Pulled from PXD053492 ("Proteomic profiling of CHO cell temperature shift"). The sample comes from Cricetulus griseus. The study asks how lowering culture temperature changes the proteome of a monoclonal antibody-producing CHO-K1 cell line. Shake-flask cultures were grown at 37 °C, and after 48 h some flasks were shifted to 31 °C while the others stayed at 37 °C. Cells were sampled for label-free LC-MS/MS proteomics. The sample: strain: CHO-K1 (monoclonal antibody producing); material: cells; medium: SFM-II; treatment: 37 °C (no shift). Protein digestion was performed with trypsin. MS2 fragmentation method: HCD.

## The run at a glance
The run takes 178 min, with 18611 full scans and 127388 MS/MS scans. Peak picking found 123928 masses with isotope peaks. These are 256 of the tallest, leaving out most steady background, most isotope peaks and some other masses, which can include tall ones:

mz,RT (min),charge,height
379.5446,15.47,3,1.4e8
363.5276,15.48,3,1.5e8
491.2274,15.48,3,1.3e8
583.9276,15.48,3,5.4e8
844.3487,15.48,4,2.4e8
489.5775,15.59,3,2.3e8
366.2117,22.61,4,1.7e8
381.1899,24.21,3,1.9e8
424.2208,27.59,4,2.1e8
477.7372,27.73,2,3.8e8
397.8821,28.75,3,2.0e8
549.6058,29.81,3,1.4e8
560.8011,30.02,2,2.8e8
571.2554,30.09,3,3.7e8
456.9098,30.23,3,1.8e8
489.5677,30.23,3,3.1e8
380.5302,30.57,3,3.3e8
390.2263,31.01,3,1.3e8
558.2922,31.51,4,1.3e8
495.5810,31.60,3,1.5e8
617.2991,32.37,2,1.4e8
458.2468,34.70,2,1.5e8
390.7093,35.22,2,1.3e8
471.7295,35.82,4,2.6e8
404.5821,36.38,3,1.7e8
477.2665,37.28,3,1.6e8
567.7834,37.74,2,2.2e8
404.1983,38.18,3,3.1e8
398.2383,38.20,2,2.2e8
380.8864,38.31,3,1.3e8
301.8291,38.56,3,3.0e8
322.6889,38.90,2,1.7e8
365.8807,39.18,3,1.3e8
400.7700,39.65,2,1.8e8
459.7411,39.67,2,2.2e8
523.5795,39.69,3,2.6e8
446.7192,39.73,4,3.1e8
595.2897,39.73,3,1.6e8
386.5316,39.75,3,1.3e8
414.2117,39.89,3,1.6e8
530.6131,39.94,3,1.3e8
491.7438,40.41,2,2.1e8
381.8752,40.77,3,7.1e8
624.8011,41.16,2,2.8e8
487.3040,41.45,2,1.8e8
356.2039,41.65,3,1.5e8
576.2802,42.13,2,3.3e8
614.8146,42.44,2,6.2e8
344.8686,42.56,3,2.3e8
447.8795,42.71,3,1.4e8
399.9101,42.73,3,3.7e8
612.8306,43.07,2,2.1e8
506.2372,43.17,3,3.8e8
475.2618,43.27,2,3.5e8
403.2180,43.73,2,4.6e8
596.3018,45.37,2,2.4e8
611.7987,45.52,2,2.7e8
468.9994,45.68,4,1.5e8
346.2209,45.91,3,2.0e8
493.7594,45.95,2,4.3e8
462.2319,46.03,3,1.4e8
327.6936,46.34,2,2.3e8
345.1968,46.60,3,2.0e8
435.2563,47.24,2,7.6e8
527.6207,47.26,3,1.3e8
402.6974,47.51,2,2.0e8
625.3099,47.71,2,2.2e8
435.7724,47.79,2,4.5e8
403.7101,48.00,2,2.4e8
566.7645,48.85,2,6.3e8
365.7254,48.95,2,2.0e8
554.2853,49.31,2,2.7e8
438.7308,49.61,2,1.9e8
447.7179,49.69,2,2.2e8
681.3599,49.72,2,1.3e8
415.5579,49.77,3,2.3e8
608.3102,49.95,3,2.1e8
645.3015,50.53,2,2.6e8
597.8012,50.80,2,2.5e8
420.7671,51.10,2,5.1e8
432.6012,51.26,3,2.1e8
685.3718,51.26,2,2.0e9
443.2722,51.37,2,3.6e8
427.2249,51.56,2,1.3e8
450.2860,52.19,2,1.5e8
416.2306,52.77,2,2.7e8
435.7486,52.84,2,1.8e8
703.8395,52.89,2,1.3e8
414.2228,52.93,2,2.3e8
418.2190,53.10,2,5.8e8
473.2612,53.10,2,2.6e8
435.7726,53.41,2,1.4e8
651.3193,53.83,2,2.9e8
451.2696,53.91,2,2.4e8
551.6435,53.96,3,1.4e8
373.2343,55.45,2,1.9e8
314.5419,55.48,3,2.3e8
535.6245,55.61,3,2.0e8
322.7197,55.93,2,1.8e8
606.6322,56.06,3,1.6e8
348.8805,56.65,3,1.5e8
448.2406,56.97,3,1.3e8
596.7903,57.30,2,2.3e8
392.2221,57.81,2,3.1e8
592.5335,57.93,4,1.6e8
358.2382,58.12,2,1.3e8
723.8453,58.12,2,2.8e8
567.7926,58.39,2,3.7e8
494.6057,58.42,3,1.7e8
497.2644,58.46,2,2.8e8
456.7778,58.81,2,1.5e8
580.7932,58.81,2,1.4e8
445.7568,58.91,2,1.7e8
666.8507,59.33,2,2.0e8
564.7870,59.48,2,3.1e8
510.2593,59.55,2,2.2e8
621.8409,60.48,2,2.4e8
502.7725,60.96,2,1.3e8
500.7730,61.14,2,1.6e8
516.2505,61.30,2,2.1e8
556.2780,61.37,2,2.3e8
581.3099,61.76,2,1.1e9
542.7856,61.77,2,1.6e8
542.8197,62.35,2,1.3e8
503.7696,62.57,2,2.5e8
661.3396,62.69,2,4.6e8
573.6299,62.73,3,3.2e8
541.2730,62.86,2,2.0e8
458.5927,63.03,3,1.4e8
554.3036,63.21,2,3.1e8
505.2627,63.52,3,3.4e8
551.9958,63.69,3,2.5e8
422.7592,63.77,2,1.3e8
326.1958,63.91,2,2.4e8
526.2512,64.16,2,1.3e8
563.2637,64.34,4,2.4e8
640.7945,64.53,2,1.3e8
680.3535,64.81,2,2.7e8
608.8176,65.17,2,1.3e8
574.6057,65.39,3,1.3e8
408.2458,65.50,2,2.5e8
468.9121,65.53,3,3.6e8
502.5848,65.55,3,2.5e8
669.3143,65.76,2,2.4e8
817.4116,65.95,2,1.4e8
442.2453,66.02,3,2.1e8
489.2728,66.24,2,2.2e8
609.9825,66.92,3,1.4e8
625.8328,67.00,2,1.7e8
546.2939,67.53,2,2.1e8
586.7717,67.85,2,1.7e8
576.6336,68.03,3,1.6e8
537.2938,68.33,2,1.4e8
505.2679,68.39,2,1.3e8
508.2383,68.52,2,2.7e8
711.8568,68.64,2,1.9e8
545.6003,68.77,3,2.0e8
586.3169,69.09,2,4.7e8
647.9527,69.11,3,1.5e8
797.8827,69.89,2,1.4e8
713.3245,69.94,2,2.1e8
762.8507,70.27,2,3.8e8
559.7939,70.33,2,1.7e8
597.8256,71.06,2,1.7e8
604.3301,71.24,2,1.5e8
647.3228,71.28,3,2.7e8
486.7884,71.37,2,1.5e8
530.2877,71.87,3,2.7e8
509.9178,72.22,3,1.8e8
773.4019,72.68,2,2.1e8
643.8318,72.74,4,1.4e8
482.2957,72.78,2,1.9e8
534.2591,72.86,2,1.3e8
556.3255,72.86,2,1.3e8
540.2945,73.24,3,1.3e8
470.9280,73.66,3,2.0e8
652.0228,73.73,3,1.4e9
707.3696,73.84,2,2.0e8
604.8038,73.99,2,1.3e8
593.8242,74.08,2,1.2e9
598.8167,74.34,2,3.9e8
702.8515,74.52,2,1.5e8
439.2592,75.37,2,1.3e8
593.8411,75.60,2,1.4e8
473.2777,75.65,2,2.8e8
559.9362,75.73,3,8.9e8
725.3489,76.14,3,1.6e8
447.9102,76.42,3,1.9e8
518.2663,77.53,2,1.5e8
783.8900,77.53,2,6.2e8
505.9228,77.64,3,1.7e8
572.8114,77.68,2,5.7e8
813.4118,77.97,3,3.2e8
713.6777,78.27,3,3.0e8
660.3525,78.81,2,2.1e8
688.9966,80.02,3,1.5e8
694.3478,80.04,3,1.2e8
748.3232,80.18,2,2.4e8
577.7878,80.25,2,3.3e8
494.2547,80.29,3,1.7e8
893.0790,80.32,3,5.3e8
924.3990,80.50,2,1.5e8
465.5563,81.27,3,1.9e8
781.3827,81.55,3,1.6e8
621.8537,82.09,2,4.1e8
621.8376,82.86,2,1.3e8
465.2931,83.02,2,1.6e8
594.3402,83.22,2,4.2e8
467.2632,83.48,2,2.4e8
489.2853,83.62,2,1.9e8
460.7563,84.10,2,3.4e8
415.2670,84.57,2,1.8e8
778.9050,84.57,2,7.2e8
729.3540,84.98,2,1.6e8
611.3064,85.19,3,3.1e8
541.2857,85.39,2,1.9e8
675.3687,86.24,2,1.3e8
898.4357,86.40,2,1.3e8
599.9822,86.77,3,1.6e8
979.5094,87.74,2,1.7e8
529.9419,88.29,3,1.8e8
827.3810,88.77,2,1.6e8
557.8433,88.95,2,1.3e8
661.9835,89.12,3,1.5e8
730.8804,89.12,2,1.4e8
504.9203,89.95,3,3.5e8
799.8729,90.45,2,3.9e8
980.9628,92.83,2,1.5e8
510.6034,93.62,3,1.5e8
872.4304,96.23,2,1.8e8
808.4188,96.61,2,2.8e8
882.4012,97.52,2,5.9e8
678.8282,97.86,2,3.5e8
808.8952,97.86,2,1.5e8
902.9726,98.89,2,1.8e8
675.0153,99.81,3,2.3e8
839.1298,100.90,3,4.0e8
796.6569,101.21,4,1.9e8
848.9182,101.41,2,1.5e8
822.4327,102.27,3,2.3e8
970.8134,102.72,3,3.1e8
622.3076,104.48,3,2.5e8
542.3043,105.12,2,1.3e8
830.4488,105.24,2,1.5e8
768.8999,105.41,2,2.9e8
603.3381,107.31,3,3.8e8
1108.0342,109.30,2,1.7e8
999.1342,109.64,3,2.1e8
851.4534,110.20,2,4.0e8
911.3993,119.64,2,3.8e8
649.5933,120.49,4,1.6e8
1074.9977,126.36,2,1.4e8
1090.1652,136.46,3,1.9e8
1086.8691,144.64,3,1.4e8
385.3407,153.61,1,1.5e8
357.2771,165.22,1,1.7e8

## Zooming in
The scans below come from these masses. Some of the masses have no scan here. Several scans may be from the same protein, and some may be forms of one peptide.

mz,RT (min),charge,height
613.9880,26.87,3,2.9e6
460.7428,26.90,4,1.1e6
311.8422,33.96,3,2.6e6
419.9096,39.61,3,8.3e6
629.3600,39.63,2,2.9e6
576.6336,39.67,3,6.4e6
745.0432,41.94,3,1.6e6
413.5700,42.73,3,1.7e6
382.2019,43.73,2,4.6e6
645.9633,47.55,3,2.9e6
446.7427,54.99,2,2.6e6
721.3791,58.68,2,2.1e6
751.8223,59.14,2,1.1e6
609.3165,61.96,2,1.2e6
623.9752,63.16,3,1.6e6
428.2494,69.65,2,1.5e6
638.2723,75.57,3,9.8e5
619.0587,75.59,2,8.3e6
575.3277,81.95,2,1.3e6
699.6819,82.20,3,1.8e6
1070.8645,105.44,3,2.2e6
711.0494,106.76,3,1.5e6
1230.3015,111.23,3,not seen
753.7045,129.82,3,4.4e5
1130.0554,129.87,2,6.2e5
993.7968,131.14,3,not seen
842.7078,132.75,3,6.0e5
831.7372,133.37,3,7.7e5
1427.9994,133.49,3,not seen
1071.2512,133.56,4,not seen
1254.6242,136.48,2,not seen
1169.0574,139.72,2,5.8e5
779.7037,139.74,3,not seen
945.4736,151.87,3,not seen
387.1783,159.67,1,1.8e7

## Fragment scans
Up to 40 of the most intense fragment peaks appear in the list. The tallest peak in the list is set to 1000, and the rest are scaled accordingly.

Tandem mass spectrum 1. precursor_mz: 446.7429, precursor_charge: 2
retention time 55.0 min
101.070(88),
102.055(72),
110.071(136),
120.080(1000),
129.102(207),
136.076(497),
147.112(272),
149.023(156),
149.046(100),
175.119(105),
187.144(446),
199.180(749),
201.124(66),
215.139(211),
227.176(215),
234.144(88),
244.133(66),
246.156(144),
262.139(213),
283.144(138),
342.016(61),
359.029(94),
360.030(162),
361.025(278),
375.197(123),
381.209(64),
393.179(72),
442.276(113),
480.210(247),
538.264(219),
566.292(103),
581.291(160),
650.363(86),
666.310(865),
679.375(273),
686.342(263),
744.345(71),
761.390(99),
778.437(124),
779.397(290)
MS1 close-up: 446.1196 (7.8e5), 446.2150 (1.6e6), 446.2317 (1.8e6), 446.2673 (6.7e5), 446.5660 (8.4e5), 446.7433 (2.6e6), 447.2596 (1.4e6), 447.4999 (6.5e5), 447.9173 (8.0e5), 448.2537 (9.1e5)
Assignments:
mz,ion
147.112,y1+ +K
262.139,y2+ +D
393.179,y3+ +M
480.210,y4+ +S
666.310,y6+ +SV
779.397,y7+ +L
227.176,b2+ +LL
129.102,y1-H2O+
244.133,y2-H2O+
761.390,y7-H2O+
199.180,a2+
Proposed peptide: LLSVSMDK [very strong]
Likely interfering peptide: RLTAEDLYEAR/3 at m/z 446.23, with y1+ 175.119, y2+ 246.156, y3+ 375.197, b4+ 442.276, y4+ 538.264, b6+ 686.342

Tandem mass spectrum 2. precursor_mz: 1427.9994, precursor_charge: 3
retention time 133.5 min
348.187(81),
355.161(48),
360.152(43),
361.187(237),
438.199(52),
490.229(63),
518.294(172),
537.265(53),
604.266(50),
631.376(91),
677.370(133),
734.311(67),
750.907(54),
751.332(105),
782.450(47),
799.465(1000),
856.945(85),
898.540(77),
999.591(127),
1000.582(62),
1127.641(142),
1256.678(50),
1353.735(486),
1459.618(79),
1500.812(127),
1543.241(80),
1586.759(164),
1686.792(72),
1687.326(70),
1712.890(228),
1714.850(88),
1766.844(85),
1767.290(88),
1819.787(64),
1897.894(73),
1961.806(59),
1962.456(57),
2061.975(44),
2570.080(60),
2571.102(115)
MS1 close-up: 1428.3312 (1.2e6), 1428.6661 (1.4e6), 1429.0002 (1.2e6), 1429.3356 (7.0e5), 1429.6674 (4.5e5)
Assignments:
mz,ion
348.187,y3+ +SNK
518.294,y5+ +GL
631.376,y6+ +L
799.465,y8+ +PA
898.540,y9+ +V
999.591,y10+ +T
1127.641,y12+ +GA
1256.678,y13+ +E
1353.735,y14+ +P
677.370,y14++
1500.812,y15+ +F
750.907,y15++
1712.890,y17+ +PD
856.945,y17++
361.187,b3+ +NFV
490.229,b4+ +E
604.266,b5+ +N
751.332,b6+ +F
2061.975,b18+
2570.080,b22+
782.450,y8-NH3+
734.311,b6-NH3+
355.161,internal PEGA
360.152,internal PDF
2571.102,b22+ iso1
Proposed peptide: NFVENFC[Carbamidomethyl]SISGQSLDHLLYDDDPDFPEGATVPALGLSNK [strong]

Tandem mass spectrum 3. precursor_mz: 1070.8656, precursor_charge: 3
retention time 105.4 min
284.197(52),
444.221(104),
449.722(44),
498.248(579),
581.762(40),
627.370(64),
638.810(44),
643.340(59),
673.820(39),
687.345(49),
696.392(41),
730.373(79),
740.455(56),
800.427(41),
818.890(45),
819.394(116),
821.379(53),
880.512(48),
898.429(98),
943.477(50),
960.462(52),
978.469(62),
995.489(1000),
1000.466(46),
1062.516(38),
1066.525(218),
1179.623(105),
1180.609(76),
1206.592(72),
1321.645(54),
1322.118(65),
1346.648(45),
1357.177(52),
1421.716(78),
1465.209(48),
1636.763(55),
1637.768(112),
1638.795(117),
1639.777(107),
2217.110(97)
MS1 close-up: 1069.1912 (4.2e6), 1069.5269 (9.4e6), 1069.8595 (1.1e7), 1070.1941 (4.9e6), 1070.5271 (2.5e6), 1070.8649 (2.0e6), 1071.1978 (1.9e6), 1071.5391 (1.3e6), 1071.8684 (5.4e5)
Assignments:
mz,ion
444.221,y4+
687.345,y7+ +GSV
898.429,y9+ +PN
449.722,y9++
995.489,y10+ +P
498.248,y10++
1066.525,y11+ +A
1179.623,y12+ +L
1421.716,y14+ +EI
284.197,b3+ +GIL
800.427,b8+
978.469,y10-NH3+
696.392,internal PEKVEI
Proposed peptide: GILSQAMVMC[Carbamidomethyl]ASSPEKVEILAPPNGSVPGDR [strong]

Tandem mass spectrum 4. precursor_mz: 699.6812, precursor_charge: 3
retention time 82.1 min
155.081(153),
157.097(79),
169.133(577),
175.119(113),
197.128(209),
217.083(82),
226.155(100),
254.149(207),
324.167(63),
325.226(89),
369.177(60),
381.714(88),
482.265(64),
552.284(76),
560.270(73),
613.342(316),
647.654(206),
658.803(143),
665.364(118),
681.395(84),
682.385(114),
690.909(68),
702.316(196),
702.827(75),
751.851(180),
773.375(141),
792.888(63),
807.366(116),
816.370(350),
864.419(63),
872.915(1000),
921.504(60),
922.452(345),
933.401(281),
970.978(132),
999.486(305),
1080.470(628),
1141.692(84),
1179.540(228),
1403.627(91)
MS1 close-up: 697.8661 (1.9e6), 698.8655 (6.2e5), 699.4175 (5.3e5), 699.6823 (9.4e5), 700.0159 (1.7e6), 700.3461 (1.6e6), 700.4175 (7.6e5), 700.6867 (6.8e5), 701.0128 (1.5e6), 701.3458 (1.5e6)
Assignments:
mz,ion
175.119,y1+ +R
613.342,y5+
773.375,y6+ +C[Carbamidomethyl]
933.401,y7+ +C[Carbamidomethyl]
1080.470,y8+ +F
1179.540,y9+ +V
658.803,y10++ +H
1403.627,y11+ +S
702.316,y11++
751.851,y12++ +V
816.370,y13++ +E
872.915,y14++ +L
922.452,y15++ +V
970.978,y16++ +P
647.654,y16+++
999.486,y17++ +G
157.097,b2+ +VG
254.149,b3+ +P
807.366,y13-H2O++
226.155,a3+
155.081,internal GP
169.133,internal PV-CO
197.128,internal PV
324.167,internal VSH
Proposed peptide: VGPVLEVSHVFC[Carbamidomethyl]C[Carbamidomethyl]PNQVR [very strong]

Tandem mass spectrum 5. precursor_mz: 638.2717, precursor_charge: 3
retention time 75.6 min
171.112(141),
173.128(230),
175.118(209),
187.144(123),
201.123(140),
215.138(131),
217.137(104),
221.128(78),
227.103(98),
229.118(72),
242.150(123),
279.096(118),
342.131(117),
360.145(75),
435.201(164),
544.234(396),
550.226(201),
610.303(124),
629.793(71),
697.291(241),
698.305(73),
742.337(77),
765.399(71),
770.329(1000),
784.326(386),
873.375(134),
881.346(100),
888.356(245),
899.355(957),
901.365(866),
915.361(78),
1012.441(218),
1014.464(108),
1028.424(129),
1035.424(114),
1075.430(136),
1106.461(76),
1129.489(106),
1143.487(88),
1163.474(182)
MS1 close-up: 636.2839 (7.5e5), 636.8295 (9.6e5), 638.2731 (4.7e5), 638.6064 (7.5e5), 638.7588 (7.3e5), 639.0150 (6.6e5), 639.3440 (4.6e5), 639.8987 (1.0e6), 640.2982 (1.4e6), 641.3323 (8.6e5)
Assignments:
mz,ion
175.118,y1+ +R
435.201,y3+ +ME
550.226,y4+ +D
697.291,y5+ +F
784.326,y6+ +S
899.355,y7+ +D
1012.441,y8+ +I
1143.487,y9+ +M
544.234,b4+
770.329,b6+ +PE
901.365,b7+ +M
1014.464,b8+ +I
1129.489,b9+ +D
881.346,y7-H2O+
742.337,a6+
873.375,a7+
201.123,internal ID-CO
227.103,internal EP
229.118,internal ID
Proposed peptide: REEEPEMIDSFDMER [very strong]

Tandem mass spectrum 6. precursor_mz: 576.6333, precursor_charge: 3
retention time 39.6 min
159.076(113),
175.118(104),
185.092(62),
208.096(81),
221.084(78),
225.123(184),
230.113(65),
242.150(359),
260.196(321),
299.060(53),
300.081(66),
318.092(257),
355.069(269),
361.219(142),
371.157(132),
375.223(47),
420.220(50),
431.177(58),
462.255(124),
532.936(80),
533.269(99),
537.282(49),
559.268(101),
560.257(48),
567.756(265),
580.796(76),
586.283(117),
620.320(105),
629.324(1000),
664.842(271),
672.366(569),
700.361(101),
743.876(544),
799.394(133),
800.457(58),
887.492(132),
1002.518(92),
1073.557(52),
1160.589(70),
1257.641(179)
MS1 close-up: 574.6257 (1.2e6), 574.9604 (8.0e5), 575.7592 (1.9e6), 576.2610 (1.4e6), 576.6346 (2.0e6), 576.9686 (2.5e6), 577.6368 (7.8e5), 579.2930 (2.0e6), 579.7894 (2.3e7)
Assignments:
mz,ion
175.118,y1+ +R
361.219,y3+ +VS
672.366,y6+ +PVD
800.457,y7+ +K
887.492,y8+ +S
1002.518,y9+ +D
1073.557,y10+ +A
537.282,y10++
1160.589,y11+ +S
580.796,y11++
1257.641,y12+ +P
629.324,y12++
664.842,y13++ +A
700.361,y14++ +A
743.876,y15++ +S
242.150,b2+ +LQ
230.113,y4-NH3++
620.320,y12-H2O++
799.394,y16-NH3++
225.123,b2-NH3+
159.076,internal SA
185.092,internal PS
371.157,internal PSAD
586.283,internal PSADSK
Proposed peptide: LQSAAPSADSKPVDVSR [very strong]

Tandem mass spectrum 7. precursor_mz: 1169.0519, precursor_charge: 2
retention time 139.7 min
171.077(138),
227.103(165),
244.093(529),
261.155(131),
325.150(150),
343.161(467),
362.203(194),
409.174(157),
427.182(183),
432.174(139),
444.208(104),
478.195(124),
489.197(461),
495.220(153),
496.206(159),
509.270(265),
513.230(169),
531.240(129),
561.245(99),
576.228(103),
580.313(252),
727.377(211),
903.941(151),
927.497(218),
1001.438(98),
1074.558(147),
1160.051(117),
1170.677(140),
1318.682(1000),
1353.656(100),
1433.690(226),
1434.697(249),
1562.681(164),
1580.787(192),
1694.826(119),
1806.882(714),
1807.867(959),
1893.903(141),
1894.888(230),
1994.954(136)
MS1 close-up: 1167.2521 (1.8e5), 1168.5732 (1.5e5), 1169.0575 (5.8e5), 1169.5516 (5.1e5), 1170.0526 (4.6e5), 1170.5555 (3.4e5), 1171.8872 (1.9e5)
Assignments:
mz,ion
261.155,y2+ +NK
362.203,y3+ +T
509.270,y4+ +F
580.313,y5+ +A
727.377,y6+ +F
927.497,y8+ +SL
1074.558,y9+ +F
1318.682,y11+ +PF
1580.787,y13+ +FD
1806.882,y15+ +PE
903.941,y15++
1893.903,y16+ +S
1994.954,y17+ +T
244.093,b2+ +QD
343.161,b3+ +V
444.208,b4+ +T
531.240,b5+ +S
325.150,b3-H2O+
427.182,b4-NH3+
513.230,b5-H2O+
1160.051,p-H2O++
227.103,internal PE
489.197,internal PEFD
Proposed peptide: QDVTSPEFDPFFSLFAFTNK [very strong]

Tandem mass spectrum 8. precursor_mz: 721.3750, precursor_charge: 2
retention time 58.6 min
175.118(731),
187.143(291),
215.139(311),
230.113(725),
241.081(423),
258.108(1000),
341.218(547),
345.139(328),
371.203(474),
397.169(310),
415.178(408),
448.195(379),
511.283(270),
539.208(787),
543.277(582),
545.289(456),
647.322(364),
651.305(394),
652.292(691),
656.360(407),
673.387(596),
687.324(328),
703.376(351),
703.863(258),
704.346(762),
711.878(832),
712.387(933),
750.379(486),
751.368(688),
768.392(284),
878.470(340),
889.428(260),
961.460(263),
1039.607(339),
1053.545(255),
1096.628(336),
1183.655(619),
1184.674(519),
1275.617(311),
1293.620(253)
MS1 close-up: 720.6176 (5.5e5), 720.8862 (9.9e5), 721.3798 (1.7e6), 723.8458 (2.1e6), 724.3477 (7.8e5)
Assignments: nothing assigned
Proposed peptide: none found

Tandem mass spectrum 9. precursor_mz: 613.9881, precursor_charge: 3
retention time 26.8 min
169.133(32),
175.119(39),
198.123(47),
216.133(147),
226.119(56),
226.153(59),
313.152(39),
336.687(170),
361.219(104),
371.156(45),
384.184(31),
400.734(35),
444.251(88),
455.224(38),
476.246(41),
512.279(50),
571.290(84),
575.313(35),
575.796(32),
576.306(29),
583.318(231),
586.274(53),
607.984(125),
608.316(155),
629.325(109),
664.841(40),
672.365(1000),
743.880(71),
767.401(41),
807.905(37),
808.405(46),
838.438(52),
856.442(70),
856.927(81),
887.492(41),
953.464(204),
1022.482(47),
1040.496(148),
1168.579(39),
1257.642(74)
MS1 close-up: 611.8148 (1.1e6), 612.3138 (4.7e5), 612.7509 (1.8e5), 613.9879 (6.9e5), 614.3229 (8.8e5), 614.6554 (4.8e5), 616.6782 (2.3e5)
Assignments:
mz,ion
175.119,y1+ +R
361.219,y3+ +VS
476.246,y4+ +D
575.313,y5+ +V
672.365,y6+ +P
336.687,y6++
400.734,y7++ +K
887.492,y8+ +S
444.251,y8++
1257.642,y12+
629.325,y12++
664.841,y13++ +A
743.880,y15++ +SA
807.905,y16++ +Q
856.442,y17++ +P
571.290,y17+++
226.153,b2+ +KP
512.279,b5+ +QSA
583.318,b6+ +A
767.401,b8+ +PS
838.438,b9+ +A
953.464,b10+ +D
1040.496,b11+ +S
1168.579,b12+ +K
1022.482,b11-H2O+
575.796,b12-H2O++
607.984,p-H2O+++
608.316,p-NH3+++
198.123,internal PQ-CO
216.133,internal SK
226.119,internal PQ
313.152,internal PQS
371.156,internal PSAD
384.184,internal PQSA
455.224,internal PQSAA
808.405,y16++ iso1
Proposed peptide: KPQSAAPSADSKPVDVSR [very strong]

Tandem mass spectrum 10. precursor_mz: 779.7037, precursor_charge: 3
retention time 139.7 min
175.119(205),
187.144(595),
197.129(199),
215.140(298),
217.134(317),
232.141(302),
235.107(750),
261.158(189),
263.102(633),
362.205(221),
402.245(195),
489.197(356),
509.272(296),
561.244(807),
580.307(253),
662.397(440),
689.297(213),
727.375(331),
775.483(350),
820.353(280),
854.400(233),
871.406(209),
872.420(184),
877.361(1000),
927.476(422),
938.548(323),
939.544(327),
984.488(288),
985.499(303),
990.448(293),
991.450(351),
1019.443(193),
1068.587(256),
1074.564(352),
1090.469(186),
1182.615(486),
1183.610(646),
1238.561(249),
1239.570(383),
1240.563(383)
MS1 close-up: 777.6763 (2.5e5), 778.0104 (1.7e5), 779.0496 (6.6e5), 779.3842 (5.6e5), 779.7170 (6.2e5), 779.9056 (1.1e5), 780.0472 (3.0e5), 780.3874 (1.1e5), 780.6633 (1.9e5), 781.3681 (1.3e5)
The same neutral mass as scan 7, in a different charge state and at about the same time. Shared peaks include that scan's y2+, y3+, y4+, y5+, y6+, y8+ and y9+.
Assignments:
mz,ion
261.158,y2+ +NK
362.205,y3+ +T
509.272,y4+ +F
580.307,y5+ +A
727.375,y6+ +F
927.476,y8+ +SL
1074.564,y9+ +F
1019.443,b9+
Proposed peptide: QDVTSPEFDPFFSLFAFTNK [strong]
Likely interfering peptide: DFLDEYIFLAVGR/2 at m/z 779.40, with y1+ 175.119, y2+ 232.141, b2+ 263.102, y4+ 402.245, y6+ 662.397, y7+ 775.483, y8+ 938.548, y10+ 1182.615

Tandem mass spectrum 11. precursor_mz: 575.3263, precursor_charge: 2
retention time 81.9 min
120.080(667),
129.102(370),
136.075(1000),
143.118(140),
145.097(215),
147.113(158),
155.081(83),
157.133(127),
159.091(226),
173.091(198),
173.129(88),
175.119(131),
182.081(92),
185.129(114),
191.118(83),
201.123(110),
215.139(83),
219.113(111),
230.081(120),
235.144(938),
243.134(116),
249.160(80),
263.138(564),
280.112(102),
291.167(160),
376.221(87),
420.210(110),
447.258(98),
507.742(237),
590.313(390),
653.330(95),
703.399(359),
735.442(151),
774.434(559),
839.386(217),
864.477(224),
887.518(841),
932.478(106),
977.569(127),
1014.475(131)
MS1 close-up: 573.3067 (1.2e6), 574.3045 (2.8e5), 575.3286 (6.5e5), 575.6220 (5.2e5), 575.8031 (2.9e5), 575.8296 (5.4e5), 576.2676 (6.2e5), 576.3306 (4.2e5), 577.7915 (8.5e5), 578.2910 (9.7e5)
Assignments:
mz,ion
147.113,y1+ +K
291.167,y3+ +SG
420.210,y4+ +E
590.313,y6+ +GL
703.399,y7+ +L
774.434,y8+ +A
887.518,y9+ +I
263.138,b2+ +YV
376.221,b3+ +I
447.258,b4+ +A
129.102,y1-H2O+
235.144,a2+
157.133,internal IA-CO
185.129,internal IA
215.139,internal LE-CO
243.134,internal LE
136.075,immonium Y
Proposed peptide: YVIALGLESGK [very strong]

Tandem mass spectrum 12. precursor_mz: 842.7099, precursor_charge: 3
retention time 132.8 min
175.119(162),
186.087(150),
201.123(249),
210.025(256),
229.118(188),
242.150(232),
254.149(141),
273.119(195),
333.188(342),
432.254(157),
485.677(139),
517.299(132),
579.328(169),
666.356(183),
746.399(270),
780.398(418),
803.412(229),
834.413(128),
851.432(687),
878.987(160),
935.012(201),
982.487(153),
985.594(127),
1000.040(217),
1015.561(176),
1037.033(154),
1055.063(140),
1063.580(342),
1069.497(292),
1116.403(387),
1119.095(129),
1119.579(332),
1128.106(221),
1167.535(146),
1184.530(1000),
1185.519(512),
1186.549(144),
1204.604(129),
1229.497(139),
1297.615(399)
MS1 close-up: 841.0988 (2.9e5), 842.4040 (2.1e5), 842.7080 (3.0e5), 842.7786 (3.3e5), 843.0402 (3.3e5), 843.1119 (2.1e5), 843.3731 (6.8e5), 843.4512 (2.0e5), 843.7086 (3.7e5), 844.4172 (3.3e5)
Assignments: nothing assigned
Proposed peptide: no reliable match

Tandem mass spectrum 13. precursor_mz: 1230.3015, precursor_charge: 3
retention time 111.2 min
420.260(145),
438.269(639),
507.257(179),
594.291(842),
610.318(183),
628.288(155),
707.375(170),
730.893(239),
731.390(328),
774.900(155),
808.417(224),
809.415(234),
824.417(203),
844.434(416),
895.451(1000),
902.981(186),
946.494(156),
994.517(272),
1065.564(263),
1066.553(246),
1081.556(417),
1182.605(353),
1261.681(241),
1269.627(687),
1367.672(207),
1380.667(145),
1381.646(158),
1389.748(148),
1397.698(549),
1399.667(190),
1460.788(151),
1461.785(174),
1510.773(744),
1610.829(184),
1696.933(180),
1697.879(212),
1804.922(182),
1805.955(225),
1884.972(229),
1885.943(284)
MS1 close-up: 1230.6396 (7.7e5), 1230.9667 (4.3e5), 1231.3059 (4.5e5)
Assignments:
mz,ion
507.257,y4+
594.291,y5+ +S
707.375,y6+ +I
808.417,y7+ +T
895.451,y8+ +S
994.517,y9+ +V
1081.556,y10+ +S
1182.605,y11+ +T
1269.627,y12+ +S
1397.698,y13+ +Q
1510.773,y14+ +I
1884.972,y18+
438.269,b4+
1065.564,b10+
1261.681,b12+ +PV
1389.748,b13+ +Q
1460.788,b14+ +A
1804.922,b18+
1380.667,y13-NH3+
420.260,b4-H2O+
946.494,b9-H2O+
628.288,internal PVQSDT
809.415,y7+ iso1
1461.785,b14+ iso1
Proposed peptide: QIPVPVQSDTPVQASSAVSTSVIQSTSVSTISC[Carbamidomethyl]SIK [strong]

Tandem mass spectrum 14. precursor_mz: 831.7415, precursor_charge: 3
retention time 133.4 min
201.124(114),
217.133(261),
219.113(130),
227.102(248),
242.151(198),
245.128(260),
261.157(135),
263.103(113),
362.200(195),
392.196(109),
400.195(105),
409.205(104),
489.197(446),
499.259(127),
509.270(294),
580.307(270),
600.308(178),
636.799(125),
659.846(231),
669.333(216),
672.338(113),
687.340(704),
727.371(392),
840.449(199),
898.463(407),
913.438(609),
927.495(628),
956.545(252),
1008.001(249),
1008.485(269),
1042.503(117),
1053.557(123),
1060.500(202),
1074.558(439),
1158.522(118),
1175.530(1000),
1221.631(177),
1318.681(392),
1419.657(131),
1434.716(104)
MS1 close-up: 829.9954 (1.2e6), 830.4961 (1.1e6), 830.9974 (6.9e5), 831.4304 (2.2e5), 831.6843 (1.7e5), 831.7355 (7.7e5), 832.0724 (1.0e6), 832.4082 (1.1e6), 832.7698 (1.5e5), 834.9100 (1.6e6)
Compared with scan 10, the neutral mass is about 156.11 Da heavier. Recurring here: scan 10's y2+, y3+, y4+, y5+, y6+, y8+ and y9+. Shifted by that mass: that scan's b9+ to 1175.530 (b10+ here).
Assignments:
mz,ion
261.157,y2+ +NK
362.200,y3+ +T
509.270,y4+ +F
580.307,y5+ +A
727.371,y6+ +F
840.449,y7+ +L
927.495,y8+ +S
1074.558,y9+ +F
1221.631,y10+ +F
1318.681,y11+ +P
659.846,y11++
400.195,b3+ +RQD
499.259,b4+ +V
600.308,b5+ +T
687.340,b6+ +S
913.438,b8+ +PE
1060.500,b9+ +F
1175.530,b10+ +D
636.799,b11++ +P
1419.657,b12+ +F
669.333,b6-H2O+
1042.503,b9-H2O+
1158.522,b10-NH3+
201.124,internal VT
217.133,internal PF-CO
219.113,internal FA
227.102,internal PE
245.128,internal PF
263.103,internal FD
392.196,internal PFF
489.197,internal PEFD
Proposed peptide: RQDVTSPEFDPFFSLFAFTNK [very strong]

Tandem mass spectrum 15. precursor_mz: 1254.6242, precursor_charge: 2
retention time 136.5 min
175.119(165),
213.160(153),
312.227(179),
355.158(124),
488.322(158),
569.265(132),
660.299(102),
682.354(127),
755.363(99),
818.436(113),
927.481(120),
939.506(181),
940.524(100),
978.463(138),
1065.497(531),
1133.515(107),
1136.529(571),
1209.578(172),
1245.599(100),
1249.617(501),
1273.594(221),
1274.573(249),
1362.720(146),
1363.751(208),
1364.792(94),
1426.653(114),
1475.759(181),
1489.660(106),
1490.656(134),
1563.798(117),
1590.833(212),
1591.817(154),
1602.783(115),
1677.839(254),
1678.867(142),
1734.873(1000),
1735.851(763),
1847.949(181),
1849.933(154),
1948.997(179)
Assignments:
mz,ion
175.119,y1+ +R
488.322,y4+ +SLI
818.436,y7+ +SQD
978.463,y8+ +C[Carbamidomethyl]
1065.497,y9+ +S
1136.529,y10+ +A
1249.617,y11+ +L
1362.720,y12+ +L
1590.833,y14+ +DL
1677.839,y15+ +S
1734.873,y16+ +G
1847.949,y17+ +I
1948.997,y18+ +T
660.299,b6+
755.363,b7-H2O+
1245.599,p-NH3++
Proposed peptide: GVDWTTIGSDLLLASC[Carbamidomethyl]SQDSLIR isolated at M+1 [very strong]

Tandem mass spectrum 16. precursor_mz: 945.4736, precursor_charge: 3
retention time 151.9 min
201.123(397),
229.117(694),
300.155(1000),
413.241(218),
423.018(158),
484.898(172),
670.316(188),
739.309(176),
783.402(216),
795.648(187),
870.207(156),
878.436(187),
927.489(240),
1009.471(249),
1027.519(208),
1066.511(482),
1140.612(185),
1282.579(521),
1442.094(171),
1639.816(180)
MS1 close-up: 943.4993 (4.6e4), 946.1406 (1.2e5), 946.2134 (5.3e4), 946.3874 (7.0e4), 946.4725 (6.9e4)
Assignments:
mz,ion
878.436,y7+
1009.471,y8+ +M
1066.511,y9+ +G
1282.579,y11+ +SE
229.117,b2+ +DI
300.155,b3+ +A
413.241,b4+ +L
201.123,a2+
Proposed peptide: DIALPIEAC[Carbamidomethyl]VLMLLSEGMQEEGLFR [strong]

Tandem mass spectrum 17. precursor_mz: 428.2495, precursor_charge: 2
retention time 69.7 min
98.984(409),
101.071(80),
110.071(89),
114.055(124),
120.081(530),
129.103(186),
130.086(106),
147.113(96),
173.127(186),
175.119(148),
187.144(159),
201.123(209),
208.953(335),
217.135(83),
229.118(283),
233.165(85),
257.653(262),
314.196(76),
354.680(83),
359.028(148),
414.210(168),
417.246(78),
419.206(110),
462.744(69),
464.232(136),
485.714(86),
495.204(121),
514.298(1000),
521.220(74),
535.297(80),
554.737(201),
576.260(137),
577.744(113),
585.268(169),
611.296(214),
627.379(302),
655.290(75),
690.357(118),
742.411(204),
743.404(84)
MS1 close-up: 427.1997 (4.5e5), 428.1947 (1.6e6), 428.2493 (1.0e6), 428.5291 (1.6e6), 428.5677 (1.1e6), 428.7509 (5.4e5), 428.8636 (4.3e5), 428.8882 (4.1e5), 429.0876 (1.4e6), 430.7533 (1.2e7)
Assignments:
mz,ion
175.119,y1+ +R
417.246,y3+ +IE
514.298,y4+ +P
257.653,y4++
627.379,y5+ +L
314.196,y5++
742.411,y6+ +D
229.118,b2+ +LD
201.123,a2+
Proposed peptide: LDLPIER [strong]

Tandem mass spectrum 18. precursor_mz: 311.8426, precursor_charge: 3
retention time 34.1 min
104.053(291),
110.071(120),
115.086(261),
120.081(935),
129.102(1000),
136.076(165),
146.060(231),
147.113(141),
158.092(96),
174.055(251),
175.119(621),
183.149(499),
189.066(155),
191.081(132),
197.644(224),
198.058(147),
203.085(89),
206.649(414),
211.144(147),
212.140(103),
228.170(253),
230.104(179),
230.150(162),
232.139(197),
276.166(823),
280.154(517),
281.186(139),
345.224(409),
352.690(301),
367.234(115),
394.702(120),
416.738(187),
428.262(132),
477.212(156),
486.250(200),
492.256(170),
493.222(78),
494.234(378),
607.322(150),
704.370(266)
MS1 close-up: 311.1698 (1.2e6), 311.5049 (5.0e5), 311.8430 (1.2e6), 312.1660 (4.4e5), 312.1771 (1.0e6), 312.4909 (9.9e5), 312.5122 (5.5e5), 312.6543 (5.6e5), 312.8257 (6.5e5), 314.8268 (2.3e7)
Assignments:
mz,ion
175.119,y1+ +R
276.166,y2+ +T
704.370,y6+
352.690,y6++
230.150,b2+ +KT
158.092,y1-NH3+
394.702,y7-NH3++
212.140,b2-H2O+
136.076,immonium Y
Proposed peptide: KTYAPPTR [very weak]; or KTFPSTPR [very weak]

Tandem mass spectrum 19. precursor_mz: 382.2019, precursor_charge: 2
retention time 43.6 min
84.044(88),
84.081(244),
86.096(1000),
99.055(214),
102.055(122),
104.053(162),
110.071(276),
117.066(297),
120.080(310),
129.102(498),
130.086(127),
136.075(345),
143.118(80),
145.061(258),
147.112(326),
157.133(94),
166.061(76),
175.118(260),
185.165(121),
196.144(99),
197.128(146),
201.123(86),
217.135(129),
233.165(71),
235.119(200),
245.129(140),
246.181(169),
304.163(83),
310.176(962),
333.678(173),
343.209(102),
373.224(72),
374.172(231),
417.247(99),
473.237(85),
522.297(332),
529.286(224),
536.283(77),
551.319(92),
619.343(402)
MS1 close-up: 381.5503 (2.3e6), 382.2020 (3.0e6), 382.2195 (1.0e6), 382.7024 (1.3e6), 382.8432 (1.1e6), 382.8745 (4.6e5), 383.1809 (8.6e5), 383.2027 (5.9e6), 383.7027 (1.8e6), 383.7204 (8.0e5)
Assignments:
mz,ion
147.112,y1+ +K
246.181,y2+ +V
522.297,y4+ +FE
619.343,y5+ +P
310.176,y5++
145.061,b2+ +GS
129.102,y1-H2O+
130.086,y1-NH3+
117.066,a2+
374.172,internal PFE
473.237,internal PFEV
84.044,immonium E-H2O
84.081,immonium K-NH3
102.055,immonium E
120.080,immonium F
Proposed peptide: GSPFEVK [strong]

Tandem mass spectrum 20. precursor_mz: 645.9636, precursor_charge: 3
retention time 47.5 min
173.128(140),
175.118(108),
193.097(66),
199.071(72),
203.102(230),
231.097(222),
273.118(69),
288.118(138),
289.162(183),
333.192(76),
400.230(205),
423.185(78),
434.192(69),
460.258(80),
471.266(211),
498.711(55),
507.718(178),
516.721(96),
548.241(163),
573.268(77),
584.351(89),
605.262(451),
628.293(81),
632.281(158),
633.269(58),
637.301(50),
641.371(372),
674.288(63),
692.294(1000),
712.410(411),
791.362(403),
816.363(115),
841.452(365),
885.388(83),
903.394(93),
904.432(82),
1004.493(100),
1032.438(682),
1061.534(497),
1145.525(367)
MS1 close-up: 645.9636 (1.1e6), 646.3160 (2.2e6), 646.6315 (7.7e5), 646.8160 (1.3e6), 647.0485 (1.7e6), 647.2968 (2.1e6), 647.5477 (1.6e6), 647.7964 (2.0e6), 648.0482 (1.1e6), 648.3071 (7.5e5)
Assignments:
mz,ion
175.118,y1+ +R
289.162,y2+ +N
548.241,y5+ +GSD
605.262,y6+ +G
692.294,y7+ +S
791.362,y8+ +V
632.281,b5+
816.363,b7+ +PS
903.394,b8+ +S
1032.438,b9+ +E
516.721,b9++
1145.525,b10+ +L
573.268,b10++
674.288,y7-H2O+
885.388,b8-H2O+
507.718,b9-H2O++
Proposed peptide: RLDC[Carbamidomethyl]SPSSELVSGGSDNR [very strong]

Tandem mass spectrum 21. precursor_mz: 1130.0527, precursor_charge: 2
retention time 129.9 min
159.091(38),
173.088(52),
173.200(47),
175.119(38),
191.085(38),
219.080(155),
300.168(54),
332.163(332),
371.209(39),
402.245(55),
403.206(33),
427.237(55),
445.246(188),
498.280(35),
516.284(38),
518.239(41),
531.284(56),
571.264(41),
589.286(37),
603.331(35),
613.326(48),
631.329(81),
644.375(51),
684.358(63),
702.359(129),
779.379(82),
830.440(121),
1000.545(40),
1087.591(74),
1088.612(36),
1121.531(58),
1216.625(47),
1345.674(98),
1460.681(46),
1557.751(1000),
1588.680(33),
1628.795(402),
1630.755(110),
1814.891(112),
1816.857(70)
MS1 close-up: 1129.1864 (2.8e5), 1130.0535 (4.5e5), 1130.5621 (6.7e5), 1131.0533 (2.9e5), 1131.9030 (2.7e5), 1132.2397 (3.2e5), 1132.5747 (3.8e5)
Assignments:
mz,ion
175.119,y1+ +R
402.245,y3+ +QV
531.284,y4+ +E
644.375,y5+ +L
830.440,y6+ +W
1000.545,y8+ +GI
1087.591,y9+ +S
1216.625,y10+ +E
1345.674,y11+ +E
1460.681,y12+ +D
1557.751,y13+ +P
779.379,y13++
1628.795,y14+ +A
1814.891,y15+ +W
219.080,b2+ +SM
332.163,b3+ +I
445.246,b4+ +L
631.329,b5+ +W
702.359,b6+ +A
427.237,b4-H2O+
613.326,b5-H2O+
684.358,b6-H2O+
191.085,a2+
603.331,a5+
1121.531,p-NH3++
300.168,internal LW
371.209,internal LWA
159.091,immonium W
Proposed peptide: SMILWAPDEESGIWLEQVR [very strong]

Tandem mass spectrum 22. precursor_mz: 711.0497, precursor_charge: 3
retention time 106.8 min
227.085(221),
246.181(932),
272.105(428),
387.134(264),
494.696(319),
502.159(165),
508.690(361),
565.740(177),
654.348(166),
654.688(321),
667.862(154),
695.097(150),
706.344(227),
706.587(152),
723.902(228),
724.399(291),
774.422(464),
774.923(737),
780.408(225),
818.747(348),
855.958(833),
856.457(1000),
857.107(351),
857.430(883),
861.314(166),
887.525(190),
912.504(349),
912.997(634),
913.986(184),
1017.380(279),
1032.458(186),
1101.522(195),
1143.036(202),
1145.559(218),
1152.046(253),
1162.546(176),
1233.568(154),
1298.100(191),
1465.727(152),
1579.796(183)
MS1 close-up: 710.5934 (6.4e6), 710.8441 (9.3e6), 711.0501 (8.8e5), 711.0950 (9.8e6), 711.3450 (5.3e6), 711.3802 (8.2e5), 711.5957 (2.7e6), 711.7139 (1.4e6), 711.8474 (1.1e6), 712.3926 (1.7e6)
Assignments: nothing assigned
Proposed peptide: not identified

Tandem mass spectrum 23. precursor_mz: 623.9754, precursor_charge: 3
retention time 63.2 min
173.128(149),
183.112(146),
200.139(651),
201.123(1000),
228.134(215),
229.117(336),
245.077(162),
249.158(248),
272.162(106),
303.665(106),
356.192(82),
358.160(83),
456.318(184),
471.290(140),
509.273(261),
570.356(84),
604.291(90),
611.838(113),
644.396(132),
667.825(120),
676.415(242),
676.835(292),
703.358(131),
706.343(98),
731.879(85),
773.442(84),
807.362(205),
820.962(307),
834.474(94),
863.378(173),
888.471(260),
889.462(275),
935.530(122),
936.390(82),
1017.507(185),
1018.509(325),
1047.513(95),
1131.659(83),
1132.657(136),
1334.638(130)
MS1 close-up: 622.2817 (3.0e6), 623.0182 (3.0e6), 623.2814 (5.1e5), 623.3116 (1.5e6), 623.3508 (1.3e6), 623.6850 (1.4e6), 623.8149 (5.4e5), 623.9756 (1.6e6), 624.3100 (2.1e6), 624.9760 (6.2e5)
Assignments:
mz,ion
807.362,y7+
1334.638,y12+
667.825,y12++
731.879,y13++ +K
249.158,a2+
Proposed peptide: LYMKPTSLETEDDSIK [weak]
Likely interfering peptide: NLPPSGAVPVTGTPPHVVK/3 at m/z 623.02, with b2+ 228.134, b5+ 509.273, y6+ 676.415, y9+ 935.530, y11+ 1131.659

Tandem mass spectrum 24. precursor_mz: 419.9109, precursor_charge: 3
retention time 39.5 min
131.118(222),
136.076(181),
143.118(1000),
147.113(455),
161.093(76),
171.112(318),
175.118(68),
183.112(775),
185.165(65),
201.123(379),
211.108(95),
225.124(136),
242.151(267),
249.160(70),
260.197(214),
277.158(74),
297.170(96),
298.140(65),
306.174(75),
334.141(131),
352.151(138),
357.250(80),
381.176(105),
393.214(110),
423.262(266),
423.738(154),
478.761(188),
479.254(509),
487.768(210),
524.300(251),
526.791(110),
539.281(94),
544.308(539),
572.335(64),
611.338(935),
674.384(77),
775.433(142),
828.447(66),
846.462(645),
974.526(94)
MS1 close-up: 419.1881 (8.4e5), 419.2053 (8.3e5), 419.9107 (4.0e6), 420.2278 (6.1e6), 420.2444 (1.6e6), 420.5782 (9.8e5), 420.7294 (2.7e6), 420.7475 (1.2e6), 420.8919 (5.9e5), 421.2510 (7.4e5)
Assignments:
mz,ion
147.113,y1+ +K
674.384,y5+
775.433,y6+ +T
846.462,y7+ +A
423.738,y7++
974.526,y8+ +Q
487.768,y8++
544.308,y9++ +L
171.112,b2+ +AV
828.447,y7-H2O+
478.761,y8-H2O++
479.254,y8-NH3++
143.118,a2+
242.151,internal LQ
Proposed peptide: AVLQATLREEK [very strong]

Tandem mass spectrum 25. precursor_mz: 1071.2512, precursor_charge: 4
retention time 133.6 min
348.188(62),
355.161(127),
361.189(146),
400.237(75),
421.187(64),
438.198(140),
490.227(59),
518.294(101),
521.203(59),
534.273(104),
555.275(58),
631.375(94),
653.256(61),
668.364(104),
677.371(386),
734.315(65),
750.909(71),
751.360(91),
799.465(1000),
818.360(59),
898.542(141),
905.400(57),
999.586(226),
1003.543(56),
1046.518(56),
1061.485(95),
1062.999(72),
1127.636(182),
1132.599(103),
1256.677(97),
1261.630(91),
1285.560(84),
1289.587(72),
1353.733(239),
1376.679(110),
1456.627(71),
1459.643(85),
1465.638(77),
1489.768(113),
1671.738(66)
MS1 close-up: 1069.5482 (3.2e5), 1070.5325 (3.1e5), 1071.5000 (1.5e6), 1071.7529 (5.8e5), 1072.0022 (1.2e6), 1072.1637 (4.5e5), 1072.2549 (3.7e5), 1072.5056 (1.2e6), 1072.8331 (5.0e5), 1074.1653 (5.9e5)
The same neutral mass as scan 2, at another charge and at about the same time. Shared peaks include that scan's y8+, y9+, y10+, y12+, y13+, y14+, y14++ and y15++.
Assignments:
mz,ion
348.188,y3+ +SNK
518.294,y5+ +GL
631.375,y6+ +L
799.465,y8+ +PA
400.237,y8++
898.542,y9+ +V
999.586,y10+ +T
1127.636,y12+ +GA
1256.677,y13+ +E
1353.733,y14+ +P
677.371,y14++
750.909,y15++ +F
361.189,b3+ +NFV
490.227,b4+ +E
1285.560,b22++
668.364,y14-H2O++
734.315,b6-NH3+
1456.627,b25-NH3++
355.161,internal PEGA
555.275,internal PEGATV
Proposed peptide: NFVENFC[Carbamidomethyl]SISGQSLDHLLYDDDPDFPEGATVPALGLSNK [strong]

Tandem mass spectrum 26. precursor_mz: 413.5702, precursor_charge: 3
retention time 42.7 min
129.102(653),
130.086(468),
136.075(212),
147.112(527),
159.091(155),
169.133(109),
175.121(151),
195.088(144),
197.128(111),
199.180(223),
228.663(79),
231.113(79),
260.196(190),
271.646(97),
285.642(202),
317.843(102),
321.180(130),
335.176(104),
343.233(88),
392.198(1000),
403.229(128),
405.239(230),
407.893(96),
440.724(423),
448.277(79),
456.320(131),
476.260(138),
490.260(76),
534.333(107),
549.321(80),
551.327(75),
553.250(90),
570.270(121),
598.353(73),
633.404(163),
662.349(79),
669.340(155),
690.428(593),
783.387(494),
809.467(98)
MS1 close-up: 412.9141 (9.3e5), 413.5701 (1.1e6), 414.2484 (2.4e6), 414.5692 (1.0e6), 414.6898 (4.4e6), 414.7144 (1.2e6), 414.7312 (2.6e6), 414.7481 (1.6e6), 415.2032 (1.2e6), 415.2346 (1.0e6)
Assignments:
mz,ion
147.112,y1+ +K
260.196,y2+ +L
456.320,y4+ +PV
228.663,y4++
551.327,y9++
285.642,b4++
669.340,b5+ +V
335.176,b5++
783.387,b6+ +N
392.198,b6++
440.724,b7++ +P
490.260,b8++ +V
129.102,y1-H2O+
130.086,y1-NH3+
553.250,b4-NH3+
407.893,p-NH3+++
169.133,internal PV-CO
197.128,internal PV
Proposed peptide: HRFEVNPVLK [very strong]

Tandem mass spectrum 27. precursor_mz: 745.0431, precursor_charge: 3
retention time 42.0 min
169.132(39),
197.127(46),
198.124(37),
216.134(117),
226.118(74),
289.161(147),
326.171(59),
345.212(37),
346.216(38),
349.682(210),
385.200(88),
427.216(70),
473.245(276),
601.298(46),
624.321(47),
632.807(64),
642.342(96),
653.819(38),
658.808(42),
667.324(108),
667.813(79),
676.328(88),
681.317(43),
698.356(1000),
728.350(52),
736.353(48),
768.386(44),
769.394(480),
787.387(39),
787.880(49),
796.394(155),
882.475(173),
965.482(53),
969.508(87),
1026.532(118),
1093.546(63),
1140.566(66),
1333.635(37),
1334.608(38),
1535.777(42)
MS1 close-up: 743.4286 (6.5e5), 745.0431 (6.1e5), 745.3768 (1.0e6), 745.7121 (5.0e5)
Assignments:
mz,ion
473.245,y4+
601.298,y5+ +Q
698.356,y6+ +P
349.682,y6++
769.394,y7+ +A
385.200,y7++
882.475,y8+ +I
969.508,y9+ +S
1026.532,y10+ +G
1140.566,y11+ +N
796.394,y15++
216.134,b2+ +SK
642.342,b6+
965.482,b9+ +PPE
1093.546,b10+ +Q
632.807,b12++ +NG
676.328,b13++ +S
1535.777,b15+ +IA
768.386,b15++
787.387,y15-H2O++
787.880,y15-NH3++
198.124,b2-H2O+
1333.635,b13-H2O+
1334.608,b13-NH3+
667.324,b13-H2O++
667.813,b13-NH3++
169.132,internal PV-CO
197.127,internal PV
226.118,internal PQ
326.171,internal PVE
427.216,internal PVET
Proposed peptide: SKPVETPPEQNGSIAPQPNSR [very strong]

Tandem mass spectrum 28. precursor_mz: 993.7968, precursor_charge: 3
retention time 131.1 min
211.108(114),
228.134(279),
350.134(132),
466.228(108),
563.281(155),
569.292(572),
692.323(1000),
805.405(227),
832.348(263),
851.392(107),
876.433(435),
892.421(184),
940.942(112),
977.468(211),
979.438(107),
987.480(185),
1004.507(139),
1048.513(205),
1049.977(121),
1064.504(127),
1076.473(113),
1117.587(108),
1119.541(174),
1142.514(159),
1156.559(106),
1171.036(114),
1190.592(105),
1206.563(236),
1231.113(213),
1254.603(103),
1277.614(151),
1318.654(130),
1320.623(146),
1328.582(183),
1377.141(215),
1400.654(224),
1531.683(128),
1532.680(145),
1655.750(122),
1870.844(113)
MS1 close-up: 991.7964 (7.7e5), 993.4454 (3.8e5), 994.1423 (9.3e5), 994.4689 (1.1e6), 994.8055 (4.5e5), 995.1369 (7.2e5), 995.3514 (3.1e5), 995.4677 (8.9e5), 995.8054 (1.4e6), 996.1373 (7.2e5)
Assignments:
mz,ion
876.433,y8+
977.468,y9+ +T
1048.513,y10+ +A
1119.541,y11+ +A
1190.592,y12+ +A
1318.654,y14+ +GA
1064.504,y21++
569.292,b6+
1156.559,b13+
1400.654,b15+ +ED
987.480,p-H2O+++
Proposed peptide: VGDSPIPGAGAYAEDM[Oxidation]IGAAAATGDGDILMR isolated at M+1 [strong]

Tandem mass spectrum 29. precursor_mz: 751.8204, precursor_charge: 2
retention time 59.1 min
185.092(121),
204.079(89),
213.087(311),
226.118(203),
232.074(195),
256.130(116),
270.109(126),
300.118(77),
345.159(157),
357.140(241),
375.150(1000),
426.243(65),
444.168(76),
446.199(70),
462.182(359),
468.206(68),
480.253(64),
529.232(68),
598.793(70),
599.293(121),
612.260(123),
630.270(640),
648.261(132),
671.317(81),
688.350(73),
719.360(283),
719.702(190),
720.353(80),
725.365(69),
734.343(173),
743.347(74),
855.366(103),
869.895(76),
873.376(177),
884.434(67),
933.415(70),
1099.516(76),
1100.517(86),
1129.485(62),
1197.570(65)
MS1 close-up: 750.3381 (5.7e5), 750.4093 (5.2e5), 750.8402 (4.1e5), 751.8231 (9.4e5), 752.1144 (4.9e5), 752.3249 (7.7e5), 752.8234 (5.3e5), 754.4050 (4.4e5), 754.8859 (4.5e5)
Assignments:
mz,ion
375.150,y4+
462.182,y5+ +S
630.270,y7+ +PA
232.074,b2+ +C[Carbamidomethyl]A
345.159,b3+ +L
648.261,b6+ +TDS
873.376,b8+ +PQ
357.140,y4-H2O+
444.168,y5-H2O+
612.260,y7-H2O+
855.366,b8-H2O+
204.079,a2+
185.092,internal SP
213.087,internal PD
226.118,internal PQ
256.130,internal PAS
270.109,internal PDG
300.118,internal DSP
468.206,internal PASPD
Proposed peptide: C[Carbamidomethyl]ALTDSPQPASPDGS [very strong]

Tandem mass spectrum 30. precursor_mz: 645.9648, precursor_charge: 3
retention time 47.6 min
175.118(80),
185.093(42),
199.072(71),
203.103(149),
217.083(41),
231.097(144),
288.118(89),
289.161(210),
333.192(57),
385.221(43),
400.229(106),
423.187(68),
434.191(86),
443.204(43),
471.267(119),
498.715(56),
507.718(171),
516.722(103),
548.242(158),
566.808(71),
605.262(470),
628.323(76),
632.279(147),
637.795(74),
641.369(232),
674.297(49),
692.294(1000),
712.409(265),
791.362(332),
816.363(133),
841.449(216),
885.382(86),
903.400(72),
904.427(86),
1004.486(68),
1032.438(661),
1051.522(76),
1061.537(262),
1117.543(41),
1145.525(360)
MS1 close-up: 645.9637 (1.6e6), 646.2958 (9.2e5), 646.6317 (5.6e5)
The same precursor as scan 20 and at about the same time. Shared peaks include that scan's b9++, b10+, y1+, y2+, y5+, y6+, y7+ and y8+.
Assignments:
mz,ion
175.118,y1+ +R
289.161,y2+ +N
548.242,y5+ +GSD
605.262,y6+ +G
692.294,y7+ +S
791.362,y8+ +V
385.221,b3+ +RLD
632.279,b5+ +C[Carbamidomethyl]S
816.363,b7+ +PS
903.400,b8+ +S
1032.438,b9+ +E
516.722,b9++
1145.525,b10+ +L
885.382,b8-H2O+
507.718,b9-H2O++
185.093,internal SP
199.072,internal SE-H2O
217.083,internal SE
Proposed peptide: RLDC[Carbamidomethyl]SPSSELVSGGSDNR [very strong]

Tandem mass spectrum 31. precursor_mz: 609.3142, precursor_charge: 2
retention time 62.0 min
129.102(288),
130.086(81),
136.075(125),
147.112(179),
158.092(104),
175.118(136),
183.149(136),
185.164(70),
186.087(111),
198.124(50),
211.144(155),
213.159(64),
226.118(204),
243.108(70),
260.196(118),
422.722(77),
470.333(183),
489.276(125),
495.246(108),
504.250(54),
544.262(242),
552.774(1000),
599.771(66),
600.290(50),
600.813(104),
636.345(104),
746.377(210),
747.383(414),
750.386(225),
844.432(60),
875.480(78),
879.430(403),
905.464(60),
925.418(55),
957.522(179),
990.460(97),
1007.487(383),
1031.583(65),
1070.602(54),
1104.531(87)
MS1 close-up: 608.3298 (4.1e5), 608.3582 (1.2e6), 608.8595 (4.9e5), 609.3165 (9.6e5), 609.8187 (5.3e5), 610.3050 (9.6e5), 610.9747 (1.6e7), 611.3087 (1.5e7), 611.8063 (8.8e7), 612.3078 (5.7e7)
Assignments:
mz,ion
175.118,y1+ +R
489.276,y4+ +SNL
636.345,y5+ +F
750.386,y6+ +N
879.430,y7+ +E
1007.487,y8+ +Q
504.250,y8++
1104.531,y9+ +P
552.774,y9++
211.144,b2+ +LP
158.092,y1-NH3+
990.460,y8-NH3+
495.246,y8-H2O++
544.262,y9-NH3++
183.149,a2+
198.124,internal PQ-CO
226.118,internal PQ
Proposed peptide: LPQENFSNLR [very strong]

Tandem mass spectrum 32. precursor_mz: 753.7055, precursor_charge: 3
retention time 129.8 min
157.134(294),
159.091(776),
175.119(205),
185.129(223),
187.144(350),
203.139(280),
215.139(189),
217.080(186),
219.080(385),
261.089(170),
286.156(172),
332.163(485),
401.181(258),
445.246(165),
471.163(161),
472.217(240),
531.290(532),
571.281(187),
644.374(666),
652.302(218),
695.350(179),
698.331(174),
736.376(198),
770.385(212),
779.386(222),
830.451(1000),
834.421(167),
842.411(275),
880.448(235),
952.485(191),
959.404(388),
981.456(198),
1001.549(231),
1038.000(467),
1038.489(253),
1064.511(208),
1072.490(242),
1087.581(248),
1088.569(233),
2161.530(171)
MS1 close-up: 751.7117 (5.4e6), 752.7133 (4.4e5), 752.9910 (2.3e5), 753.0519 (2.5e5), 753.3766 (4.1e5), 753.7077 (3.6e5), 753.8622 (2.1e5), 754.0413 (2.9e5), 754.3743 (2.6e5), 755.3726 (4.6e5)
The same neutral mass as scan 21, in a different charge state and at about the same time. The peaks in common include scan 21's b3+, b4+, y1+, y4+, y5+, y6+, y9+ and y13++.
Assignments:
mz,ion
175.119,y1+ +R
531.290,y4+ +EQV
644.374,y5+ +L
830.451,y6+ +W
1087.581,y9+ +SGI
779.386,y13++
219.080,b2+ +SM
332.163,b3+ +I
445.246,b4+ +L
770.385,y13-H2O++
217.080,internal ES
159.091,immonium W
Proposed peptide: SMILWAPDEESGIWLEQVR [very strong]

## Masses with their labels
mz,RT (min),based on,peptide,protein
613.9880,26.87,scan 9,KPQSAAPSADSKPVDVSR,a variant or close relative of AIMP1
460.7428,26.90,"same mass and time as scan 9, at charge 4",KPQSAAPSADSKPVDVSR,a variant or close relative of AIMP1
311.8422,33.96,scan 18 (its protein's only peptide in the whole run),KTYAPPTR (only a guess),"Arhgap23, if the peptide is right (rests on one peptide)"
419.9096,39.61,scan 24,AVLQATLREEK,AIMP1
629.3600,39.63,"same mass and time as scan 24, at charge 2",AVLQATLREEK,AIMP1
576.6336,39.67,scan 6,LQSAAPSADSKPVDVSR,AIMP1
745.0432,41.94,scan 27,SKPVETPPEQNGSIAPQPNSR,Snap29
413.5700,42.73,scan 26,HRFEVNPVLK,Ctps1
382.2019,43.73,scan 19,GSPFEVK,AIMP1
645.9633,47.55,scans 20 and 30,RLDC[Carbamidomethyl]SPSSELVSGGSDNR,Elp2
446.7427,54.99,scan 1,LLSVSMDK,Elp2
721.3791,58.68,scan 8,not assigned,-
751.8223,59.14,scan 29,C[Carbamidomethyl]ALTDSPQPASPDGS,Elp2
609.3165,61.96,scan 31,LPQENFSNLR,Sh3bp1
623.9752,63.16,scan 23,LYMKPTSLETEDDSIK (uncertain),"Elp2, if the peptide is right"
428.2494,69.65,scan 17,LDLPIER,Ctps1
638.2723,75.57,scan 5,REEEPEMIDSFDMER,Mitochondrial ribosomal protein L55 (A0A8C2MNJ9)
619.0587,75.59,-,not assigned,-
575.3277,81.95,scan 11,YVIALGLESGK,Elp2
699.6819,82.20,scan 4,VGPVLEVSHVFC[Carbamidomethyl]C[Carbamidomethyl]PNQVR,Elp2
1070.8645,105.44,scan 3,GILSQAMVMC[Carbamidomethyl]ASSPEKVEILAPPNGSVPGDR,AIMP1
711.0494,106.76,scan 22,not assigned,-
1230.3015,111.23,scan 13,QIPVPVQSDTPVQASSAVSTSVIQSTSVSTISC[Carbamidomethyl]SIK,AIMP1
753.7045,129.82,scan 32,SMILWAPDEESGIWLEQVR,Elp2
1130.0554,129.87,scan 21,SMILWAPDEESGIWLEQVR,Elp2
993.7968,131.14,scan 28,VGDSPIPGAGAYAEDM[Oxidation]IGAAAATGDGDILMR isolated at M+1,Aga
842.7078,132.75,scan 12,not assigned,-
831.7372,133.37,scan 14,RQDVTSPEFDPFFSLFAFTNK,Elp2
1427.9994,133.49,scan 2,NFVENFC[Carbamidomethyl]SISGQSLDHLLYDDDPDFPEGATVPALGLSNK,Elp2
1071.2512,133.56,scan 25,NFVENFC[Carbamidomethyl]SISGQSLDHLLYDDDPDFPEGATVPALGLSNK,Elp2
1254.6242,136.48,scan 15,GVDWTTIGSDLLLASC[Carbamidomethyl]SQDSLIR isolated at M+1,Elp2
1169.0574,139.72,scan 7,QDVTSPEFDPFFSLFAFTNK,Elp2
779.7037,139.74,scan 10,QDVTSPEFDPFFSLFAFTNK,Elp2
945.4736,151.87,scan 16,DIALPIEAC[Carbamidomethyl]VLMLLSEGMQEEGLFR,Sh3bp1
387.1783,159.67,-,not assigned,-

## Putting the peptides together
- Scans 1, 2, 4, 7, 10, 11, 14, 15, 20, 21, 25, 29, 30 and 32: 10 peptides of Elongator complex protein 2 (Elp2, A0A8C2LN87). These scans cover residues 2-19, 69-86, 212-234, 306-332, 468-506, 641-661, 736-746 and 819-833 of its 833 residues. Scan 23 may belong here too.
- Scans 3, 6, 9, 13, 19 and 24: 6 peptides of Aminoacyl tRNA synthase complex-interacting multifunctional protein 1 (AIMP1, O54873) or of its close relatives.
- Scans 16 and 31: 2 peptides of SH3 domain-binding protein 1 (Sh3bp1, A0A9J7FI54). These scans cover residues 297-321 and 400-409 of its 692 residues.
- Scans 17 and 26: 2 peptides of CTP synthase (Ctps1, A0A9J7F9Z8). These scans cover residues 145-151 and 355-364 of its 466 residues.